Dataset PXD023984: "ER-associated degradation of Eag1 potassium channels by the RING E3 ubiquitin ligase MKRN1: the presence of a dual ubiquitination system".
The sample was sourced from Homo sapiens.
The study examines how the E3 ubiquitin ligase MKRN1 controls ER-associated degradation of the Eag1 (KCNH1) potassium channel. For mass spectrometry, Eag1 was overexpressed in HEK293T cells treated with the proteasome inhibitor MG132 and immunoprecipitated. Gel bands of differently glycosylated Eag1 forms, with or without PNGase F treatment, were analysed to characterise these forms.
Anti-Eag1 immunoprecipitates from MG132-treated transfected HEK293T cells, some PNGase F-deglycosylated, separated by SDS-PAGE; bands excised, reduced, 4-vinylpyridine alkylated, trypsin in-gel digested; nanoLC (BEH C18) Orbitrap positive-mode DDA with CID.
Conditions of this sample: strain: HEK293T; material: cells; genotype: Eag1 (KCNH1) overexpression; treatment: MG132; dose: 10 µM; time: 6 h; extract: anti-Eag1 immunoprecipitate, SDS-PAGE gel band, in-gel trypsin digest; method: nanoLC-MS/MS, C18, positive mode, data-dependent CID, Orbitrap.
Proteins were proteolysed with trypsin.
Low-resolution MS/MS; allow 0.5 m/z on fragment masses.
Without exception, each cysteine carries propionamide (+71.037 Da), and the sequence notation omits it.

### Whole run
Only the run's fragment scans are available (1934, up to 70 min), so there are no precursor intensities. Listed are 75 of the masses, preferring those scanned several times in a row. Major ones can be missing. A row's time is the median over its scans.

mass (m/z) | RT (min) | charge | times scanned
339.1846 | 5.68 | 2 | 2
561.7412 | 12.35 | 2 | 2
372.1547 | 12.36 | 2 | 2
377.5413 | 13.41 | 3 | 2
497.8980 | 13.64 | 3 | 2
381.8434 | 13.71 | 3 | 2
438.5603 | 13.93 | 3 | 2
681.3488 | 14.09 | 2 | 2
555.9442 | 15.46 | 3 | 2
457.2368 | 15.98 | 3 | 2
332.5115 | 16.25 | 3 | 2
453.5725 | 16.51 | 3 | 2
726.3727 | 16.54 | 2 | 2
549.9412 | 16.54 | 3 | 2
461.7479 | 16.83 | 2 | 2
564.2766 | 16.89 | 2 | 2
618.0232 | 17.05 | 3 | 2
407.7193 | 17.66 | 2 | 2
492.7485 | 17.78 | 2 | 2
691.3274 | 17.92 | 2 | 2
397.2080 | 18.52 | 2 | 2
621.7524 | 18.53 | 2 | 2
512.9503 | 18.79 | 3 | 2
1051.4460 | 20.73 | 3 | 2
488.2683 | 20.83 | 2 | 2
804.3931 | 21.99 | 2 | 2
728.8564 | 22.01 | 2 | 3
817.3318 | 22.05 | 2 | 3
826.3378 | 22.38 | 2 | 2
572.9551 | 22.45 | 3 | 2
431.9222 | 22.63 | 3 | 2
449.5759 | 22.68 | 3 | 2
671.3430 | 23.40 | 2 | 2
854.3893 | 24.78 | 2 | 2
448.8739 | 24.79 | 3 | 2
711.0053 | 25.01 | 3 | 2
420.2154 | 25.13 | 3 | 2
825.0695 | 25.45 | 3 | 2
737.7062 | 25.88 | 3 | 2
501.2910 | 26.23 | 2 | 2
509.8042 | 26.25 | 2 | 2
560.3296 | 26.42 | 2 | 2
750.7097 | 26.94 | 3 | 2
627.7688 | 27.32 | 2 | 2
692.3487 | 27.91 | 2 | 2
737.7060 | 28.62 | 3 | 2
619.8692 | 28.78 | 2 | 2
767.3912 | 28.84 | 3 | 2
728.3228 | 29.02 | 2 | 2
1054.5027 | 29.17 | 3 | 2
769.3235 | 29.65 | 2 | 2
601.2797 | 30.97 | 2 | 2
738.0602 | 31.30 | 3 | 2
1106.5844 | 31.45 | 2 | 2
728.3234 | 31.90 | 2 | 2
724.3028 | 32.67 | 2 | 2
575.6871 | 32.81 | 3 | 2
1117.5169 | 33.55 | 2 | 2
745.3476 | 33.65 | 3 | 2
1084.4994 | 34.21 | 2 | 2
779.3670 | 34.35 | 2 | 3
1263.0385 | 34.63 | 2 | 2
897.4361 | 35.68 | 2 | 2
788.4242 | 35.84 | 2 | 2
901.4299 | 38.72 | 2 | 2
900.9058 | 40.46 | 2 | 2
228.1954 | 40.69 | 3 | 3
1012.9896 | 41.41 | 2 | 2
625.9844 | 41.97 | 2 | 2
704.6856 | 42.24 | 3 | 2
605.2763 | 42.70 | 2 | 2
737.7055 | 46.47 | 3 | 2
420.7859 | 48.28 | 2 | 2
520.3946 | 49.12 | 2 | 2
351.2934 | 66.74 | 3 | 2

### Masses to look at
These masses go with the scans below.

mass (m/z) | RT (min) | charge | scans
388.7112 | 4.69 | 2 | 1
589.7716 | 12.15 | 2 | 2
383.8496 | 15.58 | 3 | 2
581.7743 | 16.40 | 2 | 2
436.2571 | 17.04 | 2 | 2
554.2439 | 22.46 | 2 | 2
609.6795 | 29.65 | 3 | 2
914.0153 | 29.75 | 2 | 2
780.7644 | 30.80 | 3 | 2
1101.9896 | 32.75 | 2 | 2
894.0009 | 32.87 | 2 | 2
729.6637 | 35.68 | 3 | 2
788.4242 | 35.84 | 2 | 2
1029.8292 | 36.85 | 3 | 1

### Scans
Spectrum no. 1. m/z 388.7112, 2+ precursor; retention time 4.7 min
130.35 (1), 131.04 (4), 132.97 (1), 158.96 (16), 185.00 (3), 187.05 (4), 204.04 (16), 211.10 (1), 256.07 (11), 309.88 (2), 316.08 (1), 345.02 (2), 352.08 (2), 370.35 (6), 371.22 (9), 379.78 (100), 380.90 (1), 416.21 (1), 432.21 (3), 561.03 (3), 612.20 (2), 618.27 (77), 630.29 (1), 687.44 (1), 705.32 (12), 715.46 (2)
Marked peaks:
432.21	y4
561.03	y5
618.27	y6
705.32	y7
158.96	b2
345.02	b4
131.04	a2
379.78	prec-H2O++
Sequence: ASGEATLK - 0.99

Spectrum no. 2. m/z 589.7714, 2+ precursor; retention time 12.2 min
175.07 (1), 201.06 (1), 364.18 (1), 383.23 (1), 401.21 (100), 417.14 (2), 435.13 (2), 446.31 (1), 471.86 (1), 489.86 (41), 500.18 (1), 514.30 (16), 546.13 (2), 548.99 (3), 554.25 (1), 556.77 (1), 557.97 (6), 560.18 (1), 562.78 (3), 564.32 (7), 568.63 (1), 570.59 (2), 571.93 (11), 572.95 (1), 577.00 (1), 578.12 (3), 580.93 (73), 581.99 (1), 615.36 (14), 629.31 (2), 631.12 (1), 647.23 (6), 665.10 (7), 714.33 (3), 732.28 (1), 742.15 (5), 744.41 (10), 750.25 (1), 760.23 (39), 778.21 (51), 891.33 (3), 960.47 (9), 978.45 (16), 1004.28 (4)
Marked peaks:
175.07	y1
401.21	y3
514.30	y4
615.36	y5
744.41	y6
891.33	y7
978.45	y8
489.86	y8++
564.32	b5
665.10	b6
778.21	b7
1004.28	b9
960.47	y8-H2O
647.23	b6-H2O
760.23	b7-H2O
580.93	prec-H2O++
Sequence: AESM[Oxidation]ETLPER - 0.99

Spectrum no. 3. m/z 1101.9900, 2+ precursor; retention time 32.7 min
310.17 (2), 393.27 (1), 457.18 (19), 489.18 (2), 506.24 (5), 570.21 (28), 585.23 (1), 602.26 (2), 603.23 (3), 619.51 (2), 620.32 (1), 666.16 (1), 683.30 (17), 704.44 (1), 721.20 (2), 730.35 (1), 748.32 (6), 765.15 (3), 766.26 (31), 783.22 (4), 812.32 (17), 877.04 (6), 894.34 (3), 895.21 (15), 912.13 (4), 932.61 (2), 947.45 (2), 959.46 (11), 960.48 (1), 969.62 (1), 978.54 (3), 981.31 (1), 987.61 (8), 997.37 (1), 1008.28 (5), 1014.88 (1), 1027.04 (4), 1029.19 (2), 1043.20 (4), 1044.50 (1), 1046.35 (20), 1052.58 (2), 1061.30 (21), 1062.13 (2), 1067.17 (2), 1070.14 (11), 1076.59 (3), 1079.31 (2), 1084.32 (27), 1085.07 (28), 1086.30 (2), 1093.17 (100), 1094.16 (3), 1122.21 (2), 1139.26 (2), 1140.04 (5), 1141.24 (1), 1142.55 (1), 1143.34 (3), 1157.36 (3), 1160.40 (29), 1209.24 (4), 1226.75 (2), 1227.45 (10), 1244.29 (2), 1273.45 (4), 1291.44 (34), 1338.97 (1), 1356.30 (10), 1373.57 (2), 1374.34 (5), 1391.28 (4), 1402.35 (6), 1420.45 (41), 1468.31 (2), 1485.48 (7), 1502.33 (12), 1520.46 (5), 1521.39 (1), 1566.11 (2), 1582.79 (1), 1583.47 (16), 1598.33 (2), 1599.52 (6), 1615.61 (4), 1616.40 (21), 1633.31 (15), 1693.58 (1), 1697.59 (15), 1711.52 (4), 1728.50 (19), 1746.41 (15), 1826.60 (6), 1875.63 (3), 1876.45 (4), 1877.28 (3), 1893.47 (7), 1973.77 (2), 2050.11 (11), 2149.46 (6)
Marked peaks:
457.18	y3
570.21	y4
683.30	y5
812.32	y6
959.46	y7
1046.35	y8
1160.40	y9
1291.44	y10
1420.45	y11
1583.47	y12
1697.59	y13
1826.60	y14
1973.77	y15
987.61	y15++
506.24	b4
783.22	b6
912.13	b7
1043.20	b8
1157.36	b9
1244.29	b10
1391.28	b11
1520.46	b12
1633.31	b13
1746.41	b14
1893.47	b15
1143.34	y9-NH3
1273.45	y10-H2O
1402.35	y11-H2O
602.26	b5-H2O
603.23	b5-NH3
765.15	b6-H2O
766.26	b6-NH3
894.34	b7-H2O
895.21	b7-NH3
1227.45	b10-NH3
1374.34	b11-NH3
1502.33	b12-H2O
1615.61	b13-H2O
1616.40	b13-NH3
1728.50	b14-H2O
1875.63	b15-H2O
1876.45	b15-NH3
1093.17	prec-H2O++
960.48	y7 M+1
1521.39	b12 M+1
1877.28	b15-NH3 M+1
Sequence: QTFENYEMNSFEILM[Oxidation]YK - 0.99

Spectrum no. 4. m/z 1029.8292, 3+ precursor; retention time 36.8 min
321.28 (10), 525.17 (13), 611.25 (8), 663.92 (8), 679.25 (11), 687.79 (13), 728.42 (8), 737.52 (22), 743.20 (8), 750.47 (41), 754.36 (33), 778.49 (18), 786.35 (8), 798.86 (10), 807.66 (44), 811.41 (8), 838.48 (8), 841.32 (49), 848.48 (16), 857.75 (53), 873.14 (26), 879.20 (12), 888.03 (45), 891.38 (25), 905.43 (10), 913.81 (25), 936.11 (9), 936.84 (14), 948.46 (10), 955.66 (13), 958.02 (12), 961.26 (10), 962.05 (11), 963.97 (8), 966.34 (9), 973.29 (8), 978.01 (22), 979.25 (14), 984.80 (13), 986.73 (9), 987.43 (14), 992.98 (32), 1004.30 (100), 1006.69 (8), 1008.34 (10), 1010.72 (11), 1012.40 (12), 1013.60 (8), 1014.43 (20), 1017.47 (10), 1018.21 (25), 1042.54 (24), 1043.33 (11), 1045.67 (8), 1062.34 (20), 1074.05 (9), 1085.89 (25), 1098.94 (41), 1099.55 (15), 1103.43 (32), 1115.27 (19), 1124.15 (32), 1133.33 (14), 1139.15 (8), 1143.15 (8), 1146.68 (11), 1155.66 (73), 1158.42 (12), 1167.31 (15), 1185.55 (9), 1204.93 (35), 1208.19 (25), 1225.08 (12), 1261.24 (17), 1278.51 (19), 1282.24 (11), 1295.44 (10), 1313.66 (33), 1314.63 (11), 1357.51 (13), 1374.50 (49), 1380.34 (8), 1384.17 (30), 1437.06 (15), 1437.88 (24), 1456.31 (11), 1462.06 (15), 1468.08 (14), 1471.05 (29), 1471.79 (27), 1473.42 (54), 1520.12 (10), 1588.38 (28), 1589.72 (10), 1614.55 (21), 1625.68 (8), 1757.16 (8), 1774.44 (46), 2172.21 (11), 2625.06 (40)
Marked peaks:
321.28	y2
525.17	y4
754.36	y6
841.32	y7
1004.30	y8
1103.43	y9
1313.66	y11
750.47	y12++
1614.55	y13
807.66	y13++
857.75	y14++
913.81	y15++
978.01	y16++
1098.94	y19++
1155.66	y20++
1204.93	y21++
1278.51	y22++
679.25	b6
891.38	b8
948.46	b9
1062.34	b10
1133.33	b11
1374.50	b13
687.79	b13++
1473.42	b14
737.52	b14++
888.03	b16++
936.84	b17++
992.98	b18++
1042.54	b19++
1124.15	b20++
1167.31	b21++
1225.08	b22++
1282.24	b23++
1384.17	b25++
1471.05	b26++
1295.44	y11-H2O
798.86	y13-H2O++
848.48	y14-H2O++
1146.68	y20-H2O++
728.42	b14-H2O++
1158.42	b21-H2O++
1462.06	b26-H2O++
1115.27	b20-H2O++ or b11-H2O
1314.63	y11 M+1
Sequence: SNDTNFVLGNAQIVDWPIVYSNDGFCK - 0.90

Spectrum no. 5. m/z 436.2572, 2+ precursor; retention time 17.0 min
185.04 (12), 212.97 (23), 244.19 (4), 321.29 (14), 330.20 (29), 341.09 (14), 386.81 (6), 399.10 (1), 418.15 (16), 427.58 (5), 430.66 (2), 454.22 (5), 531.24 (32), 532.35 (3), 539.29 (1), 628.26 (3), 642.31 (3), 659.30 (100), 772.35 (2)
Marked peaks:
244.19	y2
418.15	y3
531.24	y4
659.30	y5
330.20	y5++
772.35	y6
386.81	y6++
212.97	b2
341.09	b3
454.22	b4
628.26	b5
642.31	y5-NH3
185.04	a2
532.35	y4 M+1
Sequence: VLQICPK - 0.99

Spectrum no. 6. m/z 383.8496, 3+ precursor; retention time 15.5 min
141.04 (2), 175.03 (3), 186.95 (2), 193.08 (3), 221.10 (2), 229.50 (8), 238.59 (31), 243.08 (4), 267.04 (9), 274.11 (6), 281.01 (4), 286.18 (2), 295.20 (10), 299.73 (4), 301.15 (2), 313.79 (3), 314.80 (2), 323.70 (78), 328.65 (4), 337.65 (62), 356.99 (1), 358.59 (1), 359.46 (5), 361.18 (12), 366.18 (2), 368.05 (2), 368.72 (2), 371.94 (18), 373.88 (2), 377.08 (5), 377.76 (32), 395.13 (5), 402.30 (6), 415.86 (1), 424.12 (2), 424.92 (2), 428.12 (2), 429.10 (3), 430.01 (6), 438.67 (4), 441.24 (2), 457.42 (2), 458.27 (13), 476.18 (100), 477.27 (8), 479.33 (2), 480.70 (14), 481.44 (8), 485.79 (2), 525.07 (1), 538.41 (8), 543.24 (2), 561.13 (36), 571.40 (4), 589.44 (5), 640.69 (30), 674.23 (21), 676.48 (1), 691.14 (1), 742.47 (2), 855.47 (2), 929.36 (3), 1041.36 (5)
Marked peaks:
175.03	y1
274.11	y2
361.18	y3
476.18	y4
238.59	y4++
295.20	y5++
301.15	b2
561.13	b4
281.01	b4++
674.23	b5
337.65	b5++
395.13	b6++
438.67	b7++
458.27	y4-H2O
229.50	y4-H2O++
328.65	b5-H2O++
377.76	prec-H2O+++
477.27	y4 M+1
Sequence: YHEMLN[Deamidated]SVR - 0.99

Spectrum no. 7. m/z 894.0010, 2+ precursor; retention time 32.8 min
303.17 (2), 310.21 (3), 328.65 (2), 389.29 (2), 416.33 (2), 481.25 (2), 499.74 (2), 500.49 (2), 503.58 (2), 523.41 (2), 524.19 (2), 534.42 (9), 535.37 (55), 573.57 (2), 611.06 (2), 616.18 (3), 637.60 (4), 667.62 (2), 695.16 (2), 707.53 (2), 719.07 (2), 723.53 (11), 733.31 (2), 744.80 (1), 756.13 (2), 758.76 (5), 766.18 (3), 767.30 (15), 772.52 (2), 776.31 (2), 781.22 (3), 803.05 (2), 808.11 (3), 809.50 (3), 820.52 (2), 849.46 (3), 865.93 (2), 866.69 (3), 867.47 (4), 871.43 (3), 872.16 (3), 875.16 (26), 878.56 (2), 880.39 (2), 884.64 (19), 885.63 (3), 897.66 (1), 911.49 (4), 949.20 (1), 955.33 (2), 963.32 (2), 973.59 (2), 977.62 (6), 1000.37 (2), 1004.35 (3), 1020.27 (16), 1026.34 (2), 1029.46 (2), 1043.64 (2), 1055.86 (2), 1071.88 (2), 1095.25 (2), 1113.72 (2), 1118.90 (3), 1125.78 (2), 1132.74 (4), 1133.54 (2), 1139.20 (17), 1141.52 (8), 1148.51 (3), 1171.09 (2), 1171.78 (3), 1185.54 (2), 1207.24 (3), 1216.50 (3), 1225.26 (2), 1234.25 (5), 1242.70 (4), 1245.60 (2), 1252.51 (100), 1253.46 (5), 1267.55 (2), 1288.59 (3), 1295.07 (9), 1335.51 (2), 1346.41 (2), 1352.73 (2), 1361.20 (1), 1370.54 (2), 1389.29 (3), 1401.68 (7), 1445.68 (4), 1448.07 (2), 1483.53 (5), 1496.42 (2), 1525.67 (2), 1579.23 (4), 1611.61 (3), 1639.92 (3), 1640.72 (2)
Marked peaks:
310.21	y2
535.37	y4
1020.27	y9
767.30	b7
911.49	b9
1139.20	b11
1252.51	b12
884.64	prec-H2O++
1253.46	b12 M+1
Sequence: LAEVLQLGSDILPQYK - 0.95

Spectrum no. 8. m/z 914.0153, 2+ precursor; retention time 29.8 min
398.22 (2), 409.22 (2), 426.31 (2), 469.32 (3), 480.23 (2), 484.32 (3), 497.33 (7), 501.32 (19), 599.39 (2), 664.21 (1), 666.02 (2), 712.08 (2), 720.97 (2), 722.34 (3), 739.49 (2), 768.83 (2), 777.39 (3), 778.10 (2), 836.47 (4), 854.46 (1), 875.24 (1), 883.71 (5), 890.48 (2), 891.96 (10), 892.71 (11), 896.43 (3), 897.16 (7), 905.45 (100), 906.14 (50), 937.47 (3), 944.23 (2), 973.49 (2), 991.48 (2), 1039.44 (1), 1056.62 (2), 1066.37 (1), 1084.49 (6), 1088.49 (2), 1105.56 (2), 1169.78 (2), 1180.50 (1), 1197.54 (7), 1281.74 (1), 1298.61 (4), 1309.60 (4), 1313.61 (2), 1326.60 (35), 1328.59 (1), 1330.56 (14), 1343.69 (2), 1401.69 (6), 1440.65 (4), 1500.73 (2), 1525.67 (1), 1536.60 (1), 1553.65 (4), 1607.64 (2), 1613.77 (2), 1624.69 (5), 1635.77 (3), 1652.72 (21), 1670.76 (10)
Marked peaks:
501.32	y4
991.48	y8
1105.56	y9
1330.56	y11
1401.69	y12
1670.76	y15
426.31	b4
497.33	b5
722.34	b7
836.47	b8
937.47	b9
1084.49	b10
1197.54	b11
1326.60	b12
1440.65	b13
1553.65	b14
777.39	b14++
1652.72	b15
484.32	y4-NH3
1309.60	b12-NH3
1635.77	b15-NH3
1298.61	a12
1624.69	a15
Sequence: RGLVAPQNTFLENIVR - 0.99

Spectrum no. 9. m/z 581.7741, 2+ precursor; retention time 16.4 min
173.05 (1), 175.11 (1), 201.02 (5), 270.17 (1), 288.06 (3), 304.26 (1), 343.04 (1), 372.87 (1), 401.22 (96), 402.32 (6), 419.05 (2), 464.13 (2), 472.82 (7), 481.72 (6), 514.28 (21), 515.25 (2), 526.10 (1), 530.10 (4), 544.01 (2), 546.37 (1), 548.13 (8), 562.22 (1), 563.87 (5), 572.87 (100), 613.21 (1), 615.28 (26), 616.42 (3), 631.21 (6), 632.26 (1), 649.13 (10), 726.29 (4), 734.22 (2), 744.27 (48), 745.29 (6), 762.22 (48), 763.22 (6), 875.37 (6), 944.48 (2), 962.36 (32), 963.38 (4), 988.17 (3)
Compared with scan 2, the neutral mass is about 15.99 Da lighter. Shared peaks include scan 2's y3, y4, y5 and y6. Shifted by that mass: that scan's b5 to 548.13, b6 to 649.13, b7 to 762.22, y7 to 875.37, y8 to 962.36.
Marked peaks:
401.22	y3
514.28	y4
615.28	y5
744.27	y6
875.37	y7
962.36	y8
481.72	y8++
201.02	b2
288.06	b3
419.05	b4
548.13	b5
649.13	b6
762.22	b7
726.29	y6-H2O
472.82	y8-H2O++
530.10	b5-H2O
631.21	b6-H2O
173.05	a2
572.87	prec-H2O++
402.32	y3 M+1
515.25	y4 M+1
616.42	y5 M+1
632.26	b6-H2O M+1
763.22	b7 M+1
963.38	y8 M+1
Sequence: AESMETLPER - 0.99

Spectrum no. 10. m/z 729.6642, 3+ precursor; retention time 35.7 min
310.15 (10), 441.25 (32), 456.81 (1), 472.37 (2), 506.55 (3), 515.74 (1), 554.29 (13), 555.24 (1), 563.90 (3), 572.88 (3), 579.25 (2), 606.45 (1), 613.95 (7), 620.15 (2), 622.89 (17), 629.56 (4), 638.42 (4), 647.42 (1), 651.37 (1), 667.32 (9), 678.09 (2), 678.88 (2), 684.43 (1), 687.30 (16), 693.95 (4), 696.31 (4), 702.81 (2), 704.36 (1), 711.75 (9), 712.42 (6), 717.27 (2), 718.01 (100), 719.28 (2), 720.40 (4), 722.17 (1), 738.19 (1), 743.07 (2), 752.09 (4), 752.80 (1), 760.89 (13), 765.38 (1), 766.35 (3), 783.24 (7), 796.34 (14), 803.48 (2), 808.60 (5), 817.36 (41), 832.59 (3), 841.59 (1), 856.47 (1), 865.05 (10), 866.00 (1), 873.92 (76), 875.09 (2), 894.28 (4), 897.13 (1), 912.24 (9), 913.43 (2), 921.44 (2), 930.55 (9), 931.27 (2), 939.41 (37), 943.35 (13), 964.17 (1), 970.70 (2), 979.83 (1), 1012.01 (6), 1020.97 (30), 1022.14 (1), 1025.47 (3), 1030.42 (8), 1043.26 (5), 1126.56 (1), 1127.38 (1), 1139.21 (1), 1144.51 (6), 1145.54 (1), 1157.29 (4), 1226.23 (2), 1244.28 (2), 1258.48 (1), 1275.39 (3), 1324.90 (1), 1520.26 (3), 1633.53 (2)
Compared with scan 3, this peptide measures about 15.99 Da lighter. The peaks in common include scan 3's b6, b7, b8, b9 and b10. Moved by the same mass: scan 3's y3 to 441.25, y4 to 554.29, y5 to 667.32, y6 to 796.34, y7 to 943.35.
Marked peaks:
310.15	y2
441.25	y3
554.29	y4
667.32	y5
796.34	y6
943.35	y7
472.37	y7++
1030.42	y8
1144.51	y9
572.88	y9++
638.42	y10++
783.24	b6
912.24	b7
1043.26	b8
1157.29	b9
579.25	b9++
1244.28	b10
622.89	b10++
696.31	b11++
760.89	b12++
817.36	b13++
873.92	b14++
939.41	b15++
563.90	y9-H2O++
693.95	y11-H2O++
894.28	b7-H2O
687.30	b11-H2O++
865.05	b14-H2O++
930.55	b15-H2O++
1012.01	b16-H2O++
1020.97	b16++ or y16-H2O++
555.24	y4 M+1
913.43	b7 M+1
1145.54	y9 M+1
Sequence: QTFENYEMNSFEILMYK - 0.99

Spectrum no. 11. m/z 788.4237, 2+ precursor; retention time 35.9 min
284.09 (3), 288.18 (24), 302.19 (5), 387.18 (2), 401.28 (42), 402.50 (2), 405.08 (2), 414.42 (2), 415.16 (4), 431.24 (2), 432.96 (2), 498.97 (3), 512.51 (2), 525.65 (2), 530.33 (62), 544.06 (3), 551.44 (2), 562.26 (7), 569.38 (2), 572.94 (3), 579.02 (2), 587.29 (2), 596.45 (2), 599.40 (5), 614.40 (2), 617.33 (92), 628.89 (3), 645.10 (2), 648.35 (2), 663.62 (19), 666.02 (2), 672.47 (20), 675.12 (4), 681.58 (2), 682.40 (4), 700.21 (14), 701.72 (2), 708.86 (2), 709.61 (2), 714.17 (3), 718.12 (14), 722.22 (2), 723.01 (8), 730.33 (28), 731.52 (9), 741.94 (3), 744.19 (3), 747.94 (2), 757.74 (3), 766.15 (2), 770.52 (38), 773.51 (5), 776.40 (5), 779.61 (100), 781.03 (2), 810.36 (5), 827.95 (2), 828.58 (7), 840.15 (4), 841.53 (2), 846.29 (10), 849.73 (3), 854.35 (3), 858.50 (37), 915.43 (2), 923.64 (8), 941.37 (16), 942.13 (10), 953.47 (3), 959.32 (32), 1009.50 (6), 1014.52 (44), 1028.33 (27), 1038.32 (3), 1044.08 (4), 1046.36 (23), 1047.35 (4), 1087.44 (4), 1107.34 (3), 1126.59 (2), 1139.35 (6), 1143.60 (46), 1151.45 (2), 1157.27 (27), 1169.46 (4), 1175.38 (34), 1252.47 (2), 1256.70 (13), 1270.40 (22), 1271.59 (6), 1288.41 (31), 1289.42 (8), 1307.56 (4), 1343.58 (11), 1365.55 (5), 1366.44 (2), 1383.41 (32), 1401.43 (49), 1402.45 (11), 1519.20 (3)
Marked peaks: no ion series assigned
Sequence: no peptide assigned

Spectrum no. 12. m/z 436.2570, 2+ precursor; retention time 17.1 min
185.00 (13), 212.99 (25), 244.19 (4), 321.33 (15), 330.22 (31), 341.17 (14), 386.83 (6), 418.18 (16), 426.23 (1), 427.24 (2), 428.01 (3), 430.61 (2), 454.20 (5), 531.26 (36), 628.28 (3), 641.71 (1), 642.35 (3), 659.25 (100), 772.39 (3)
Same precursor as scan 5 and at about the same time. Recurring here: scan 5's b5, y2, y3, y4, y5, y5++, y6 and y6++.
Marked peaks:
244.19	y2
418.18	y3
531.26	y4
659.25	y5
330.22	y5++
772.39	y6
386.83	y6++
212.99	b2
341.17	b3
454.20	b4
628.28	b5
642.35	y5-NH3
185.00	a2
Sequence: VLQICPK - 0.99

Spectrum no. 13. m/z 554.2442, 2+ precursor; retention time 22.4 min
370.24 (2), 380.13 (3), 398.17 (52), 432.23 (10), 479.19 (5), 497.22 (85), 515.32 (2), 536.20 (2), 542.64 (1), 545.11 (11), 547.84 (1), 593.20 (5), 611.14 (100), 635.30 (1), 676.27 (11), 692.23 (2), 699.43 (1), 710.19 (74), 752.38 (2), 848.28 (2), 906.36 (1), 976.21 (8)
Marked peaks: no ion series assigned
Sequence: none found

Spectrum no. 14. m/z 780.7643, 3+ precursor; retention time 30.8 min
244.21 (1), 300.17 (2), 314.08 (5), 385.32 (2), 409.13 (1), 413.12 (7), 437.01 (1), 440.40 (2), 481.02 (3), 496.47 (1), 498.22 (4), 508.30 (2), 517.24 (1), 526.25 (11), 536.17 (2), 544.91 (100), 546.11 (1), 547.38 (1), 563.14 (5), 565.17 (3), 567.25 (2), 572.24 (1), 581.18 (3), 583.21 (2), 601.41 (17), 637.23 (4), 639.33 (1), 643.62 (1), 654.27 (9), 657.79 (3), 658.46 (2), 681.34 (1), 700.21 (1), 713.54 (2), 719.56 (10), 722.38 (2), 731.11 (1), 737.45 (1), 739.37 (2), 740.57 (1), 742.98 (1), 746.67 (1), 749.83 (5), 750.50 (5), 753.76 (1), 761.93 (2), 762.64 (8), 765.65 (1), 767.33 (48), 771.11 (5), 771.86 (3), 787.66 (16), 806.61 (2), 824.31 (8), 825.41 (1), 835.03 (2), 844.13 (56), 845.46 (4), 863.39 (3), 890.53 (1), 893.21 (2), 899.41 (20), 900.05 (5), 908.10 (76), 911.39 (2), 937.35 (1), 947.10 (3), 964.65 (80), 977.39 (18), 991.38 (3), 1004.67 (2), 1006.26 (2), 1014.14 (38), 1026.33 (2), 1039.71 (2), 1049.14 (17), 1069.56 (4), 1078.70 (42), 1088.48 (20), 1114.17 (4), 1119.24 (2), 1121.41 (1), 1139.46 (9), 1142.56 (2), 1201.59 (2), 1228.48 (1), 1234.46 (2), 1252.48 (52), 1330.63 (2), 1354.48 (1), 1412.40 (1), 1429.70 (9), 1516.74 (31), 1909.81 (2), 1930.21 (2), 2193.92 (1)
Relative to scan 7, this peptide measures about 553.28 Da heavier. The peaks in common include that scan's b7, b9, b11 and b12. Moved by the same mass: that scan's y2 to 863.39 (y7 here), y4 to 1088.48 (y9 here).
Marked peaks:
863.39	y7
991.38	y8
1088.48	y9
544.91	y9++
1201.59	y10
601.41	y10++
657.79	y11++
1429.70	y12
1516.74	y13
787.66	y14++
844.13	y15++
563.14	y15+++
908.10	y16++
964.65	y17++
1014.14	y18++
1078.70	y19++
719.56	y19+++
1114.17	y20++
314.08	b3
413.12	b4
526.25	b5
654.27	b6
767.33	b7
824.31	b8
911.39	b9
1026.33	b10
1139.46	b11
1252.48	b12
1049.14	b19++
845.46	y7-H2O
749.83	y13-H2O++
1069.56	y19-H2O++
508.30	b5-H2O
637.23	b6-NH3
498.22	a5
899.41	y16-NH3++ or y16-H2O++
825.41	b8 M+1
Sequence: LAEVLQLGSDILPQYKQEAPK - 0.99

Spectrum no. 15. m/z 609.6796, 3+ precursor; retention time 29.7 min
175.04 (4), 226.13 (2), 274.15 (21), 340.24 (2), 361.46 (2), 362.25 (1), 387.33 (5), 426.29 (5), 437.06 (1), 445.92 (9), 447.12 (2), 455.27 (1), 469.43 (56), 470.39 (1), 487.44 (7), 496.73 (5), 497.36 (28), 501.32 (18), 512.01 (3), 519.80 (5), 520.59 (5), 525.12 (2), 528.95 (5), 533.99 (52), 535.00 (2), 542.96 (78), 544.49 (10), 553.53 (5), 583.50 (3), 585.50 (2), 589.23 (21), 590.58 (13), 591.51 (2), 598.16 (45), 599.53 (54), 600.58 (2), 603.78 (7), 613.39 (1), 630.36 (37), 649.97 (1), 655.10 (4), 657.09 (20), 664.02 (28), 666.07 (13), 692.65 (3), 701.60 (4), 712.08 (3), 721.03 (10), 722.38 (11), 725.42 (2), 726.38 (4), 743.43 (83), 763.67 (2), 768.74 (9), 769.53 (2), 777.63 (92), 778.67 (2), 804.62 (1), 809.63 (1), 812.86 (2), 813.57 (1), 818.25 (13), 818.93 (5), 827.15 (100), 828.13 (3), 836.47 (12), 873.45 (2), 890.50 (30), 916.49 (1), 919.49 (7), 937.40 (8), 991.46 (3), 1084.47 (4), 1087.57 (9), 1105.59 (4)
Same neutral mass as scan 8, at another charge and at about the same time. Recurring here: that scan's b7, b8, b9, b10, b14++, y4, y8 and y9.
Marked peaks:
175.04	y1
274.15	y2
387.33	y3
501.32	y4
630.36	y5
743.43	y6
890.50	y7
445.92	y7++
991.46	y8
1105.59	y9
553.53	y9++
666.07	y11++
701.60	y12++
426.29	b4
497.36	b5
722.38	b7
836.47	b8
937.40	b9
469.43	b9++
1084.47	b10
542.96	b10++
599.53	b11++
664.02	b12++
721.03	b13++
777.63	b14++
827.15	b15++
726.38	y6-NH3
873.45	y7-NH3
1087.57	y9-H2O
544.49	y9-H2O++
657.09	y11-H2O++
919.49	b9-H2O
533.99	b10-H2O++
590.58	b11-H2O++
768.74	b14-H2O++ or b14-NH3++
818.25	b15-H2O++ or b15-NH3++
Sequence: RGLVAPQNTFLENIVR - 0.99

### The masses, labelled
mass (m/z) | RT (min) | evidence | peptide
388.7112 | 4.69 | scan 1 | ASGEATLK
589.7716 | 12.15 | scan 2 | AESM[Oxidation]ETLPER
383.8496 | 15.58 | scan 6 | YHEMLN[Deamidated]SVR
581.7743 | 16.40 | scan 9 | AESMETLPER
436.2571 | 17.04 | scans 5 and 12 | VLQICPK
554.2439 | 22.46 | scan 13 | no label
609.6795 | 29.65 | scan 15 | RGLVAPQNTFLENIVR
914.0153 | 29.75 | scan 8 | RGLVAPQNTFLENIVR
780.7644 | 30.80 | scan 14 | LAEVLQLGSDILPQYKQEAPK
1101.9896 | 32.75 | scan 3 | QTFENYEMNSFEILM[Oxidation]YK
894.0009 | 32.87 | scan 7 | LAEVLQLGSDILPQYK
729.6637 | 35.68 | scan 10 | QTFENYEMNSFEILMYK
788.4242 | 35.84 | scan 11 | no label
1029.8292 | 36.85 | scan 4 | SNDTNFVLGNAQIVDWPIVYSNDGFCK